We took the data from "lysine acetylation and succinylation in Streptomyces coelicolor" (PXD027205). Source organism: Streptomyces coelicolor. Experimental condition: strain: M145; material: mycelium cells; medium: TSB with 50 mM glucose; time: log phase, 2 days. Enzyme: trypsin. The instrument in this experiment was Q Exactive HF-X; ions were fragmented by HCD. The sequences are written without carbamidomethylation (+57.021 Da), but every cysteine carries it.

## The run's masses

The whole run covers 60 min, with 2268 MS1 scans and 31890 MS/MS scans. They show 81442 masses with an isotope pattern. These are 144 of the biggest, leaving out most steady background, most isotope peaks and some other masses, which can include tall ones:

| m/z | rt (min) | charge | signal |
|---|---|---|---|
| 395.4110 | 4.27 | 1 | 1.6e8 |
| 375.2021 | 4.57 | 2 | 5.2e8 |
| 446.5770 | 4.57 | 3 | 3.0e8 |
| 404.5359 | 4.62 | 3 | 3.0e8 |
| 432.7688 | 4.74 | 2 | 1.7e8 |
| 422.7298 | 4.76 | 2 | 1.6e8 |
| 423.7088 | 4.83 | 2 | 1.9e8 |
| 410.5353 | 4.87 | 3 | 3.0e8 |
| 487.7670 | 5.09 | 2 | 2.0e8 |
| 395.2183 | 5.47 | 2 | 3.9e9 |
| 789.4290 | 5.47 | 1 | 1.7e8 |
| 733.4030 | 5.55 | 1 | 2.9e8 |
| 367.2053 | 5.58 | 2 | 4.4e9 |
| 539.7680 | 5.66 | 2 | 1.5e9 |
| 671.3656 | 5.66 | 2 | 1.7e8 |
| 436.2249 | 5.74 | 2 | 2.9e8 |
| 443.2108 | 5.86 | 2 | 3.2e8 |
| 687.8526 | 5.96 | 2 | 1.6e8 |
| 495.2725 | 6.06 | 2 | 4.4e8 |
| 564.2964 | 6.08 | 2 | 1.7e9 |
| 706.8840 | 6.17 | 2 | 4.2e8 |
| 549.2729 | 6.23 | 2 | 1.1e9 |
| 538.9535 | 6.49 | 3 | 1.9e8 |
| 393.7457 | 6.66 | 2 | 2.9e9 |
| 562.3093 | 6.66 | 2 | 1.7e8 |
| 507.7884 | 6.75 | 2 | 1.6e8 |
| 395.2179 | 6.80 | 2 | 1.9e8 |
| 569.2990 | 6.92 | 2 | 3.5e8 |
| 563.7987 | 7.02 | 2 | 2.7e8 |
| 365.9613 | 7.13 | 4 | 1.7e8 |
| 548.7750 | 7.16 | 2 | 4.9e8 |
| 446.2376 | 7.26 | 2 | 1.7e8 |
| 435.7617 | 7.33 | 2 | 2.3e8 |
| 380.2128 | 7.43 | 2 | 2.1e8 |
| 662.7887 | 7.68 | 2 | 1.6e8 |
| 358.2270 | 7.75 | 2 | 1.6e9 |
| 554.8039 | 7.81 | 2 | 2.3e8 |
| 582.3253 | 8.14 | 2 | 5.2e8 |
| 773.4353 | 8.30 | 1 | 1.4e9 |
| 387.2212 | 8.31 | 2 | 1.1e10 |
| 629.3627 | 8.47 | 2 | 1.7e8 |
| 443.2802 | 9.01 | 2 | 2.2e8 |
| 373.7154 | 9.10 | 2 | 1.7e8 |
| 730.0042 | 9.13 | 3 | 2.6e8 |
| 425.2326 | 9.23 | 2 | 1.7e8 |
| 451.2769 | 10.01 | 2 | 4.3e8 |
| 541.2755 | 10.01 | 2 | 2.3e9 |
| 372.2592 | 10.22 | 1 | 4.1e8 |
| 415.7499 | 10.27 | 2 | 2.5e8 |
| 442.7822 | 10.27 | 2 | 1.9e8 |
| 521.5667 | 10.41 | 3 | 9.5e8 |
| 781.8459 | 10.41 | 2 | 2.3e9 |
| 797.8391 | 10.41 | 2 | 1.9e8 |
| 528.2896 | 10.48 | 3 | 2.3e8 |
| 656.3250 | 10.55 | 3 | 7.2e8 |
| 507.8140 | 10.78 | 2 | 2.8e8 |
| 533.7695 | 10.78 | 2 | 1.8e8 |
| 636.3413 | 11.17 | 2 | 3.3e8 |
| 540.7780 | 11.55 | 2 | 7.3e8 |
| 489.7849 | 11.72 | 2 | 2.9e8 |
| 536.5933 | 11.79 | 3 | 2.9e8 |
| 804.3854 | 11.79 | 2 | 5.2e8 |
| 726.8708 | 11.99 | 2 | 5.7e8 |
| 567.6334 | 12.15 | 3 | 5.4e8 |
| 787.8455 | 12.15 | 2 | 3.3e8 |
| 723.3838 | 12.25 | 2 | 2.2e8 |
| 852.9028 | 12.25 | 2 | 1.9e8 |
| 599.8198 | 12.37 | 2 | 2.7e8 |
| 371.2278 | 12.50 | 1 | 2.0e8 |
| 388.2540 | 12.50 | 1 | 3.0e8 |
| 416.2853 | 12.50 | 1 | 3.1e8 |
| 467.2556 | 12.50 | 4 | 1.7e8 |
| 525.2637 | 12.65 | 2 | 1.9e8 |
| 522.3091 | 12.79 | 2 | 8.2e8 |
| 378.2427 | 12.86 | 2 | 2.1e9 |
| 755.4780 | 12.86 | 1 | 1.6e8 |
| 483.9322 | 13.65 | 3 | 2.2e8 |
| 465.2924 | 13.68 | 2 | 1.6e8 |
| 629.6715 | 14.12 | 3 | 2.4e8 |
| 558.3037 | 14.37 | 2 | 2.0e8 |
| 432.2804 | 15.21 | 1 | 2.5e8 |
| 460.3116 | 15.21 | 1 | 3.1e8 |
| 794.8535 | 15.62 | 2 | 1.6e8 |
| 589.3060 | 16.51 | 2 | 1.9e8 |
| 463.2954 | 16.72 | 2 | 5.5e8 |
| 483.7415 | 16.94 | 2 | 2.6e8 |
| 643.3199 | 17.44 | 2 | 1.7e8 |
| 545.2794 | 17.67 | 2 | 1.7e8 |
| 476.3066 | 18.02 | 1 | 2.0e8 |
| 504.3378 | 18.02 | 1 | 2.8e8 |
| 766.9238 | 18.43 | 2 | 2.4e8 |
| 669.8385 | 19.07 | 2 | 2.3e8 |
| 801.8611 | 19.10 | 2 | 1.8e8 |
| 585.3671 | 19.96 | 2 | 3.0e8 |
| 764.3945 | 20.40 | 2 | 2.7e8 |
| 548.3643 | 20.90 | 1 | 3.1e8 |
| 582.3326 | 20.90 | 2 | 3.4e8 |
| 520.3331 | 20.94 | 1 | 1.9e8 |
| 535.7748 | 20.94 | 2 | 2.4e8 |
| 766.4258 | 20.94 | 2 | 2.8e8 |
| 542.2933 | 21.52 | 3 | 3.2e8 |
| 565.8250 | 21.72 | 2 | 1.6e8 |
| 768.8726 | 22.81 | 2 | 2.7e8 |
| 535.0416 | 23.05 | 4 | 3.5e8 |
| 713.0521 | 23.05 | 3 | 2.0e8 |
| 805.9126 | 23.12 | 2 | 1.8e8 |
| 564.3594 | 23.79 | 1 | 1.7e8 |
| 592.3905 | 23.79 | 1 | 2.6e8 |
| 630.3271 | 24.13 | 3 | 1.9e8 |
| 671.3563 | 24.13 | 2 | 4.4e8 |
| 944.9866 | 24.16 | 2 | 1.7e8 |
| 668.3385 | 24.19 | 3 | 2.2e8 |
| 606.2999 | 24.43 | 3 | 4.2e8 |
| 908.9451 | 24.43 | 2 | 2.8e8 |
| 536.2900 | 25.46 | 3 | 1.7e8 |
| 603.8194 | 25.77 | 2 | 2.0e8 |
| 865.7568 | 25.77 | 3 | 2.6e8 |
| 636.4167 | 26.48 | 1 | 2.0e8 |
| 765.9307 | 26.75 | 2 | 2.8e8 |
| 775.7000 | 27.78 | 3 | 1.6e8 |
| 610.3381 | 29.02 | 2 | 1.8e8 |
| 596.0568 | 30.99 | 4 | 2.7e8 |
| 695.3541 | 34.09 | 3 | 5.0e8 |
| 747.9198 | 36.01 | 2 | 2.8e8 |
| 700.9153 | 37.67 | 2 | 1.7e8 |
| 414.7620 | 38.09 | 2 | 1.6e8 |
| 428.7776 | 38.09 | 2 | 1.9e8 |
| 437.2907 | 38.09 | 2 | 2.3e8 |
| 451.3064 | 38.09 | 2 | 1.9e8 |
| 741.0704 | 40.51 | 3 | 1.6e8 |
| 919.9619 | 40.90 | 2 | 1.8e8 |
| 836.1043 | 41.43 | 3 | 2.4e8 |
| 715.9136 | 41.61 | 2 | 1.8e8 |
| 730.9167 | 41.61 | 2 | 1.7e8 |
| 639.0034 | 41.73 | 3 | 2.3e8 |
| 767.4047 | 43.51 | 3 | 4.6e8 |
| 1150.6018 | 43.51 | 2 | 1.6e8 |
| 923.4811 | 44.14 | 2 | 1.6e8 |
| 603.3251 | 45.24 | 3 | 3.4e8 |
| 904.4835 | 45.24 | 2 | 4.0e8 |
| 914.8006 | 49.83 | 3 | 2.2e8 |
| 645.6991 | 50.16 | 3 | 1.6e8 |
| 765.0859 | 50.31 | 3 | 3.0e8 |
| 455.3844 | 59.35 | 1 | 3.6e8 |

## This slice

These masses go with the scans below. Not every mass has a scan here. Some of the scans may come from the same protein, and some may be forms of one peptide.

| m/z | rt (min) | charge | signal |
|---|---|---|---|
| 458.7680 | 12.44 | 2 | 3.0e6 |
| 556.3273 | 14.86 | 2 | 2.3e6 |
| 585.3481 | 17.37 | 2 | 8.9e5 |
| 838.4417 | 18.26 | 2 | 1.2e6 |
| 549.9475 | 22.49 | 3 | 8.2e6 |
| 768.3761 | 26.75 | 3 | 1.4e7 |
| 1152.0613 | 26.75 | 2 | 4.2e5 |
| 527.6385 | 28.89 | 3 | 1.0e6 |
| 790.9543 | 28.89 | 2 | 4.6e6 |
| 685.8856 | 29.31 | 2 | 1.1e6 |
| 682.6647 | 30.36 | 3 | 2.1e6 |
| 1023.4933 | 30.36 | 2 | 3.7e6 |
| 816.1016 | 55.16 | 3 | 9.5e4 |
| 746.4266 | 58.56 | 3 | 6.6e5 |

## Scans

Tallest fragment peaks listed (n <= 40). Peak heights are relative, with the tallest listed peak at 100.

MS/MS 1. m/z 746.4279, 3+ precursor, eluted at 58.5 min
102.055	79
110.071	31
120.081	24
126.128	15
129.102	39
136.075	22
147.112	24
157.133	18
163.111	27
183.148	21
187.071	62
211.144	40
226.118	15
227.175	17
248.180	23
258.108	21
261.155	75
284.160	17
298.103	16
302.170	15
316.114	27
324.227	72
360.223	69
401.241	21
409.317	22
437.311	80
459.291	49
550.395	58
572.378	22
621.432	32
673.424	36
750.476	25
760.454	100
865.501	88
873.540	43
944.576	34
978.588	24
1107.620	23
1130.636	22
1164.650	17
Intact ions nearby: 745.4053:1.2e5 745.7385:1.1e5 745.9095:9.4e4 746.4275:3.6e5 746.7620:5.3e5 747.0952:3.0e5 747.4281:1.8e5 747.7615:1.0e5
Best hit: PLLIIAEDLEGEALSTLVVNK
Match probability: 0.99
Protein: Chaperonin GroEL 1 (groEL1, P40171)
Assigned peaks:
- Imm-E, 102.055
- y1-H2O, 129.102
- y1, 147.112
- a2, 183.148
- int. EG, 187.071
- b2, 211.144
- int. LL, 227.175
- int. GEA, 258.108
- y2, 261.155
- int. LST-H2O, 284.160
- int. AED-H2O, 298.103
- int. LST, 302.170
- int. AED, 316.114
- b3, 324.227
- y3, 360.223
- int. STLV, 401.241
- a4, 409.317
- b4, 437.311
- y4, 459.291
- b5, 550.395
- y5, 572.378
- b6, 621.432
- y6, 673.424
- b7, 750.476
- y7, 760.454
- b8, 865.501
- y8, 873.540
- y9, 944.576
- b9, 978.588
- b10, 1107.620
- y11, 1130.636
- b11, 1164.650

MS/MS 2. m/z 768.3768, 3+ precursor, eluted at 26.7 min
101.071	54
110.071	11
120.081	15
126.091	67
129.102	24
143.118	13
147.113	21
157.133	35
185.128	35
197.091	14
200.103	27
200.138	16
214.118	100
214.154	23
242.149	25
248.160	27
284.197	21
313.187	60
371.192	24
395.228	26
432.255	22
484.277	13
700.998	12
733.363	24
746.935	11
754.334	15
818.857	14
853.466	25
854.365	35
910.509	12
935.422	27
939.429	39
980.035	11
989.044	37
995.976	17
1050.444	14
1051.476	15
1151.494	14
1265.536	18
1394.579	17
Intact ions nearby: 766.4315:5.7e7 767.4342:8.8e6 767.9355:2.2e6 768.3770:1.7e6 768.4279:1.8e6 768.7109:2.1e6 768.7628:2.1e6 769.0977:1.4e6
Best hit: IAQIK[Acetyl]AEIENTDSDWDREK
Match probability: 0.99
Protein: Chaperonin GroEL 1 (groEL1, P40171)
Assigned peaks:
- Imm-Q, 101.071
- Imm-K(ac)-NH3, 126.091
- y1-H2O, 129.102
- Imm-K(ac), 143.118
- y1, 147.113
- a2, 157.133
- b2, 185.128
- int. AQ, 200.103
- int. QI-CO, 214.154
- int. QI, 242.149
- int. IK[Acetyl], 284.197
- b3, 313.187
- int. K[Acetyl]AE, 371.192
- y3, 432.255
- int. IK[Acetyl]AE, 484.277
- y5, 733.363
- y12²⁺, 754.334
- y13²⁺, 818.857
- y7, 935.422
- y15²⁺, 939.429
- y16²⁺, 995.976
- y8, 1050.444
- y17-NH3²⁺, 1051.476
- y9, 1151.494
- y10, 1265.536
- y11, 1394.579

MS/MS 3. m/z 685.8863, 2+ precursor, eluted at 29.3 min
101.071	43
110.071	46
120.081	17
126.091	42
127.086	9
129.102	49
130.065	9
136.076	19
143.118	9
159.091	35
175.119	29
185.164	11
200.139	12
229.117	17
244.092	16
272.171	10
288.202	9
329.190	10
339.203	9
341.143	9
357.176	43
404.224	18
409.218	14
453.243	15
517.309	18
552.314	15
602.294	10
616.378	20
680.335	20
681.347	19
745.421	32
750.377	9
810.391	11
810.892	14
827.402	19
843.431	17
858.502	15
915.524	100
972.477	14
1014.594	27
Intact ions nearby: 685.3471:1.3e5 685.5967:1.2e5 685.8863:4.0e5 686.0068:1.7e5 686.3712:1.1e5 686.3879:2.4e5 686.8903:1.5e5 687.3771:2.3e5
Best hit: LDQVGLEVLGTAR
Match probability: 0.99
Protein: Chaperonin GroEL 1 (groEL1, P40171)
Assigned peaks:
- Imm-Q, 101.071
- y1, 175.119
- b2, 229.117
- y3-H2O, 329.190
- b3, 357.176
- y4, 404.224
- y5, 517.309
- y6, 616.378
- y7, 745.421
- y8, 858.502
- y9, 915.524
- y10, 1014.594

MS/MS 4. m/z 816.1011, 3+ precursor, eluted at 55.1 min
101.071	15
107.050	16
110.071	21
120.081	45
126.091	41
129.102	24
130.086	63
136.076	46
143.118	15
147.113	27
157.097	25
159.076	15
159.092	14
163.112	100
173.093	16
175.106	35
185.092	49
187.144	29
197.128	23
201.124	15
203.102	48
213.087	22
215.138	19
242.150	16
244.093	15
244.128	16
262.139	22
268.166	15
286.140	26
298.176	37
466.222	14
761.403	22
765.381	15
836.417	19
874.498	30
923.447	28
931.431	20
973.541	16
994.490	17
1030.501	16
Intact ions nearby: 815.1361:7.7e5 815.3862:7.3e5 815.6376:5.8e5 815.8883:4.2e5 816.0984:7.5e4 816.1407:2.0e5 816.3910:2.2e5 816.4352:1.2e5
Best hit: K[Acetyl]AMLQDMAVLTGATVISEEVGLK
Match probability: 0.90
Protein: Chaperonin GroEL 1 (groEL1, P40171)
Assigned peaks:
- Imm-Q, 101.071
- Imm-K(ac)-NH3, 126.091
- y1-H2O, 129.102
- y1-NH3, 130.086
- a1, 143.118
- y1, 147.113
- b2, 242.150
- int. EVG, 286.140
- b8²⁺, 466.222
- y7, 761.403
- y8, 874.498
- b8, 931.431
- y9, 973.541
- b9, 1030.501

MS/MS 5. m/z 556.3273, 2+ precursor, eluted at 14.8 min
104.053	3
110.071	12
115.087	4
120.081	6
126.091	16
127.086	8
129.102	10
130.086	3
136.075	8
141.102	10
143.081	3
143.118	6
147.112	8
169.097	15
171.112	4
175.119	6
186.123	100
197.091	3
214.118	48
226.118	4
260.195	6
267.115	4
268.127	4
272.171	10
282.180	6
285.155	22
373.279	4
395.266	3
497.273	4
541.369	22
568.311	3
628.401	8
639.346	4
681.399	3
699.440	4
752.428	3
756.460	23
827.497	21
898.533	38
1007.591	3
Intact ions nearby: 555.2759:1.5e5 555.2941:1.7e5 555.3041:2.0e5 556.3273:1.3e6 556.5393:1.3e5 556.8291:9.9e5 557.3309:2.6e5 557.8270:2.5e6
Best hit: NVAAGASPALLK
Match probability: 0.99
Protein: Chaperonin GroEL 1 (groEL1, P40171)
Assigned peaks:
- int. AA-CO, 115.087
- y1-H2O, 129.102
- y1-NH3, 130.086
- int. PA-CO, 141.102
- int. AA, 143.081
- int. VA-CO, 143.118
- y1, 147.112
- int. PA, 169.097
- int. VA, 171.112
- a2, 186.123
- b2-NH3, 197.091
- b2, 214.118
- y2, 260.195
- b3-NH3, 268.127
- int. PAL, 282.180
- b3, 285.155
- y3, 373.279
- int. PALL, 395.266
- y5, 541.369
- y6, 628.401
- y7, 699.440
- y8, 756.460
- y9, 827.497
- y10, 898.533

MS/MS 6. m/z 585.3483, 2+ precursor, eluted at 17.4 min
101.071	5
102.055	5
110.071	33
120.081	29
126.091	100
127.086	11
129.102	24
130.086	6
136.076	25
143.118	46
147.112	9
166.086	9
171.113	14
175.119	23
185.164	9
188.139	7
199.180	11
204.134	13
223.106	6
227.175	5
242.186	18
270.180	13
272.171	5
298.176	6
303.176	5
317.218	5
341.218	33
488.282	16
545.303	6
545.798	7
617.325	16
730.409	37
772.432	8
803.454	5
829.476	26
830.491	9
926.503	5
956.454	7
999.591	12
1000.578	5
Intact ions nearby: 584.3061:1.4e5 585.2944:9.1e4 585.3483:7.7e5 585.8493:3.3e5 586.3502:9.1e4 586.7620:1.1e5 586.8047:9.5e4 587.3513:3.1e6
Best hit: AVK[Acetyl]VLEGNLGK
Match probability: 0.99
Protein: Chaperonin GroEL 1 (groEL1, P40171)
Assigned peaks:
- Imm-E, 102.055
- Imm-K(ac)-NH3, 126.091
- y1-H2O, 129.102
- y1-NH3, 130.086
- a2, 143.118
- y1, 147.112
- b2, 171.113
- y2, 204.134
- y3, 317.218
- b3, 341.218
- y5, 488.282
- y6, 617.325
- y7, 730.409
- y8, 829.476
- y9, 999.591

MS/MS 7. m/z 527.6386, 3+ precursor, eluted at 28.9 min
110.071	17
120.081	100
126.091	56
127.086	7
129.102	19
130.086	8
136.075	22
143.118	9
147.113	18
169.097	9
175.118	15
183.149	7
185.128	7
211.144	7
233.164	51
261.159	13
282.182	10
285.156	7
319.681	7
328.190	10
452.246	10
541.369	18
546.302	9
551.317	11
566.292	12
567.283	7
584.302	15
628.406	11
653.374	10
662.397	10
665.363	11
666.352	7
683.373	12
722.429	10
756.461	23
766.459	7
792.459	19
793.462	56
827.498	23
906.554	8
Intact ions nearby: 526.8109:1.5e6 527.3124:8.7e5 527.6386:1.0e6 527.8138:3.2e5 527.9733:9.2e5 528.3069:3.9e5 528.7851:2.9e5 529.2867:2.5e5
Against scan 5, this peptide measures about 469.25 Da heavier. Shared peaks include that scan's y1, y5, y6, y8 and y9. Shifted by that mass: that scan's b2 to 683.373 (b6 here).
Best hit: EGLK[Acetyl]NVAAGASPALLK
Match probability: 0.90
Protein: Chaperonin GroEL 1 (groEL1, P40171)
Assigned peaks:
- Imm-K(ac)-NH3, 126.091
- y1-H2O, 129.102
- y1-NH3, 130.086
- Imm-K(ac), 143.118
- y1, 147.113
- int. PAL, 282.182
- int. NVA, 285.156
- b4-H2O, 452.246
- y5, 541.369
- b5-H2O, 566.292
- b5-NH3, 567.283
- b5, 584.302
- y6, 628.406
- b6-H2O, 665.363
- b6-NH3, 666.352
- b6, 683.373
- y8, 756.461
- y9, 827.498

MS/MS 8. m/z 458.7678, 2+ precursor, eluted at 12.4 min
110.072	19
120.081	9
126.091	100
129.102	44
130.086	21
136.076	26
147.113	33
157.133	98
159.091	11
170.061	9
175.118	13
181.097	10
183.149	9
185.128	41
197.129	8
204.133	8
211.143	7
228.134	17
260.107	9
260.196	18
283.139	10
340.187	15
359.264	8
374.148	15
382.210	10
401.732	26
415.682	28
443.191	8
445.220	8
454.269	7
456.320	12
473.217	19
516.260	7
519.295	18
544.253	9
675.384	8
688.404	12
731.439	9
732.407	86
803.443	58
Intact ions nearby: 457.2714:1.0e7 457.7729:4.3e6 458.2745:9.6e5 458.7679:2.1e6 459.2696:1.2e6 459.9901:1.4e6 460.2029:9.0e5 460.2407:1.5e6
Best hit: LAGGVCVIK
Match probability: 0.99
Protein: Chaperonin GroEL 1 (groEL1, P40171)
Assigned peaks:
- y1-H2O, 129.102
- y1-NH3, 130.086
- y1, 147.113
- a2, 157.133
- b2, 185.128
- int. VC, 260.107
- y2, 260.196
- y3, 359.264
- int. GGVC, 374.148
- y4, 519.295
- y6, 675.384
- y7, 732.407
- y8, 803.443

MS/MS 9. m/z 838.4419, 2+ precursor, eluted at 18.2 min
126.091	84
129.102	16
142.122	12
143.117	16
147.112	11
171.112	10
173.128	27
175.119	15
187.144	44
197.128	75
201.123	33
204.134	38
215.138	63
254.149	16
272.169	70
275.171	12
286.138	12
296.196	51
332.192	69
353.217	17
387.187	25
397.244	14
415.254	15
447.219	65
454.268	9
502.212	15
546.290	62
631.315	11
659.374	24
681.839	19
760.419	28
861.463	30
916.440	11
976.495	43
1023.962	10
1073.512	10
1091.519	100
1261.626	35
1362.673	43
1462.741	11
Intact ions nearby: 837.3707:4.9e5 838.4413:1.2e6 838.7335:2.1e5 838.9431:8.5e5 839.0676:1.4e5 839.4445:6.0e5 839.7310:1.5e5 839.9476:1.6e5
Best hit: ITVTK[Acetyl]DDTTIVDGAGK
Match probability: 0.99
Protein: Chaperonin GroEL 1 (groEL1, P40171)
Assigned peaks:
- Imm-K(ac)-NH3, 126.091
- y1-H2O, 129.102
- Imm-K(ac), 143.117
- y1, 147.112
- int. TV-CO, 173.128
- a2, 187.144
- b2-H2O, 197.128
- int. TV, 201.123
- y2, 204.134
- b2, 215.138
- y3, 275.171
- int. K[Acetyl]D, 286.138
- b3-H2O, 296.196
- y4, 332.192
- int. TK[Acetyl]D, 387.187
- b4-H2O, 397.244
- b4, 415.254
- y5, 447.219
- int. TK[Acetyl]DD, 502.212
- y6, 546.290
- y12²⁺, 631.315
- y7, 659.374
- y13²⁺, 681.839
- y8, 760.419
- y9, 861.463
- y10, 976.495
- y11-H2O, 1073.512
- y11, 1091.519
- y12, 1261.626
- y13, 1362.673

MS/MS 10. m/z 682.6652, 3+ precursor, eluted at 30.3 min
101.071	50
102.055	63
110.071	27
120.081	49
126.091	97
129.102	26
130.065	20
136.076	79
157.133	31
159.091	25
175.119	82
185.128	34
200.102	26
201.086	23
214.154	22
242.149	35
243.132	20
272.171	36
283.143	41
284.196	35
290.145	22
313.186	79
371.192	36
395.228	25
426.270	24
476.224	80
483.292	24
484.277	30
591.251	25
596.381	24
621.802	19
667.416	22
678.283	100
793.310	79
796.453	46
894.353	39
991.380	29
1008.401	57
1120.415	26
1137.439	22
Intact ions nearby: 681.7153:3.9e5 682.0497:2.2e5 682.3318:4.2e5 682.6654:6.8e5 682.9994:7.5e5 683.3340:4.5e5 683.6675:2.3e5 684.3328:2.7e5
Against scan 2, the neutral mass is about 257.13 Da lighter. Recurring here: that scan's b2 and b3. Moved by the same mass: scan 2's y3 to 175.119 (y1 here), y5 to 476.224 (y3 here), y7 to 678.283 (y5 here), y8 to 793.310 (y6 here), y9 to 894.353 (y7 here).
Best hit: IAQIK[Acetyl]AEIENTDSDWDR
Match probability: 0.99
Protein: Chaperonin GroEL 1 (groEL1, P40171)
Assigned peaks:
- Imm-Q, 101.071
- Imm-E, 102.055
- Imm-K(ac)-NH3, 126.091
- a2, 157.133
- Imm-W, 159.091
- y1, 175.119
- b2, 185.128
- int. AQ, 200.102
- int. AE, 201.086
- int. QI-CO, 214.154
- int. QI, 242.149
- int. EI, 243.132
- int. IK[Acetyl], 284.196
- y2, 290.145
- b3, 313.186
- int. K[Acetyl]AE, 371.192
- b4, 426.270
- y3, 476.224
- int. AQIK[Acetyl], 483.292
- int. IK[Acetyl]AE, 484.277
- y4, 591.251
- b5, 596.381
- b6, 667.416
- y5, 678.283
- y6, 793.310
- b7, 796.453
- y7, 894.353
- y8-NH3, 991.380
- y8, 1008.401
- y9-NH3, 1120.415
- y9, 1137.439

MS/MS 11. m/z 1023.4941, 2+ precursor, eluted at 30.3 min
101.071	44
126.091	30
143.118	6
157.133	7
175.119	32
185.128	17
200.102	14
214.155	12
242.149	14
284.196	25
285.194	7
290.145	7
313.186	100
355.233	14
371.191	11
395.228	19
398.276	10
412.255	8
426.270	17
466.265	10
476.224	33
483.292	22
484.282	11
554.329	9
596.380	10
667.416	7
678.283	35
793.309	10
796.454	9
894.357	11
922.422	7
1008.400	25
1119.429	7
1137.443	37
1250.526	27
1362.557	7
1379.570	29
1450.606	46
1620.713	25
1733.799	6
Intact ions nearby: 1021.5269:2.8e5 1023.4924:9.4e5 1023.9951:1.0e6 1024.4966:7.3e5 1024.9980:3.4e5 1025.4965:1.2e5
Same neutral mass as scan 10, in a different charge state and at about the same time. Recurring here: that scan's y1, y2, y3, y5, y6, y7, y8 and y9.
Best hit: IAQIK[Acetyl]AEIENTDSDWDR
Match probability: 0.99
Protein: Chaperonin GroEL 1 (groEL1, P40171)
Assigned peaks:
- Imm-Q, 101.071
- Imm-K(ac)-NH3, 126.091
- Imm-K(ac), 143.118
- a2, 157.133
- y1, 175.119
- b2, 185.128
- int. AQ, 200.102
- int. QI-CO, 214.155
- int. QI, 242.149
- int. IK[Acetyl], 284.196
- a3, 285.194
- y2, 290.145
- b3, 313.186
- int. IK[Acetyl]A, 355.233
- int. K[Acetyl]AE, 371.191
- a4, 398.276
- int. QIK[Acetyl], 412.255
- b4, 426.270
- y3, 476.224
- int. AQIK[Acetyl], 483.292
- b5, 596.380
- b6, 667.416
- y5, 678.283
- y6, 793.309
- b7, 796.454
- y7, 894.357
- y15-H2O²⁺, 922.422
- y8, 1008.400
- y9-H2O, 1119.429
- y9, 1137.443
- y10, 1250.526
- y11, 1379.570
- y12, 1450.606
- y13, 1620.713
- y14, 1733.799

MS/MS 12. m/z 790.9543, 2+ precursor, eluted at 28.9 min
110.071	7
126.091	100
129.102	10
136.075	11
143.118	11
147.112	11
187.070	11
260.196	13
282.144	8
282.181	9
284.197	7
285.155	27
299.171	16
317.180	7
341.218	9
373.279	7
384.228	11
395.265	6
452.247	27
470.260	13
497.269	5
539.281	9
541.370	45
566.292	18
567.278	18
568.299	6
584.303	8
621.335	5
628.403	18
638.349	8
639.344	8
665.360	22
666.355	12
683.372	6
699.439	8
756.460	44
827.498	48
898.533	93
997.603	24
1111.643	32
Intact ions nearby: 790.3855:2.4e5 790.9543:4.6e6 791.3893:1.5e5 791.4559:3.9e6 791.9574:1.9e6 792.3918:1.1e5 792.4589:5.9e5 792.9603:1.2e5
The same neutral mass as scan 7, in a different charge state and at about the same time. Recurring here: scan 7's b5, b6, y1, y5, y6, y8 and y9.
Best hit: EGLK[Acetyl]NVAAGASPALLK
Match probability: 0.99
Protein: Chaperonin GroEL 1 (groEL1, P40171)
Assigned peaks:
- Imm-K(ac)-NH3, 126.091
- y1-H2O, 129.102
- Imm-K(ac), 143.118
- y1, 147.112
- b2, 187.070
- y2, 260.196
- b3-H2O, 282.144
- int. PAL, 282.181
- int. LK[Acetyl], 284.197
- int. K[Acetyl]N, 285.155
- int. VAAG, 299.171
- int. GLK[Acetyl], 341.218
- y3, 373.279
- int. PALL, 395.265
- b4-H2O, 452.247
- b4, 470.260
- y5, 541.370
- b5-H2O, 566.292
- b5-NH3, 567.278
- b5, 584.303
- y6, 628.403
- b6-H2O, 665.360
- b6, 683.372
- y7, 699.439
- y8, 756.460
- y9, 827.498
- y10, 898.533
- y11, 997.603
- y12, 1111.643

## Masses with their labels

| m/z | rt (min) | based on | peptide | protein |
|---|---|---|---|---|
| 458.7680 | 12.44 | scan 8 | LAGGVCVIK | groEL1 |
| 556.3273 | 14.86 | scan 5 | NVAAGASPALLK | groEL1 |
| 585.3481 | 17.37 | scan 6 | AVK[Acetyl]VLEGNLGK | groEL1 |
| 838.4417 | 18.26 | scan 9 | ITVTK[Acetyl]DDTTIVDGAGK | groEL1 |
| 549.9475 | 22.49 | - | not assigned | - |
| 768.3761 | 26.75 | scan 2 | IAQIK[Acetyl]AEIENTDSDWDREK | groEL1 |
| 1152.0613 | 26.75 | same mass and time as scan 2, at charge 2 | IAQIK[Acetyl]AEIENTDSDWDREK | groEL1 |
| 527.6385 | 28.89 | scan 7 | EGLK[Acetyl]NVAAGASPALLK | groEL1 |
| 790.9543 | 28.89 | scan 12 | EGLK[Acetyl]NVAAGASPALLK | groEL1 |
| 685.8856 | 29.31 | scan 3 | LDQVGLEVLGTAR | groEL1 |
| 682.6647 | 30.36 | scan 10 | IAQIK[Acetyl]AEIENTDSDWDR | groEL1 |
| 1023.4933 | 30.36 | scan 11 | IAQIK[Acetyl]AEIENTDSDWDR | groEL1 |
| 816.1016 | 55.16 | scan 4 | K[Acetyl]AMLQDMAVLTGATVISEEVGLK | groEL1 |
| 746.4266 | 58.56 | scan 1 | PLLIIAEDLEGEALSTLVVNK | groEL1 |

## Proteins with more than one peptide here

- Scans 1, 2, 3, 4, 5, 6, 7, 8, 9, 10, 11 and 12: 10 peptides of Chaperonin GroEL 1 (groEL1, P40171). These scans cover residues 101-116, 246-266, 286-321, 323-338, 346-364, 372-380 and 422-432 of its 541 residues.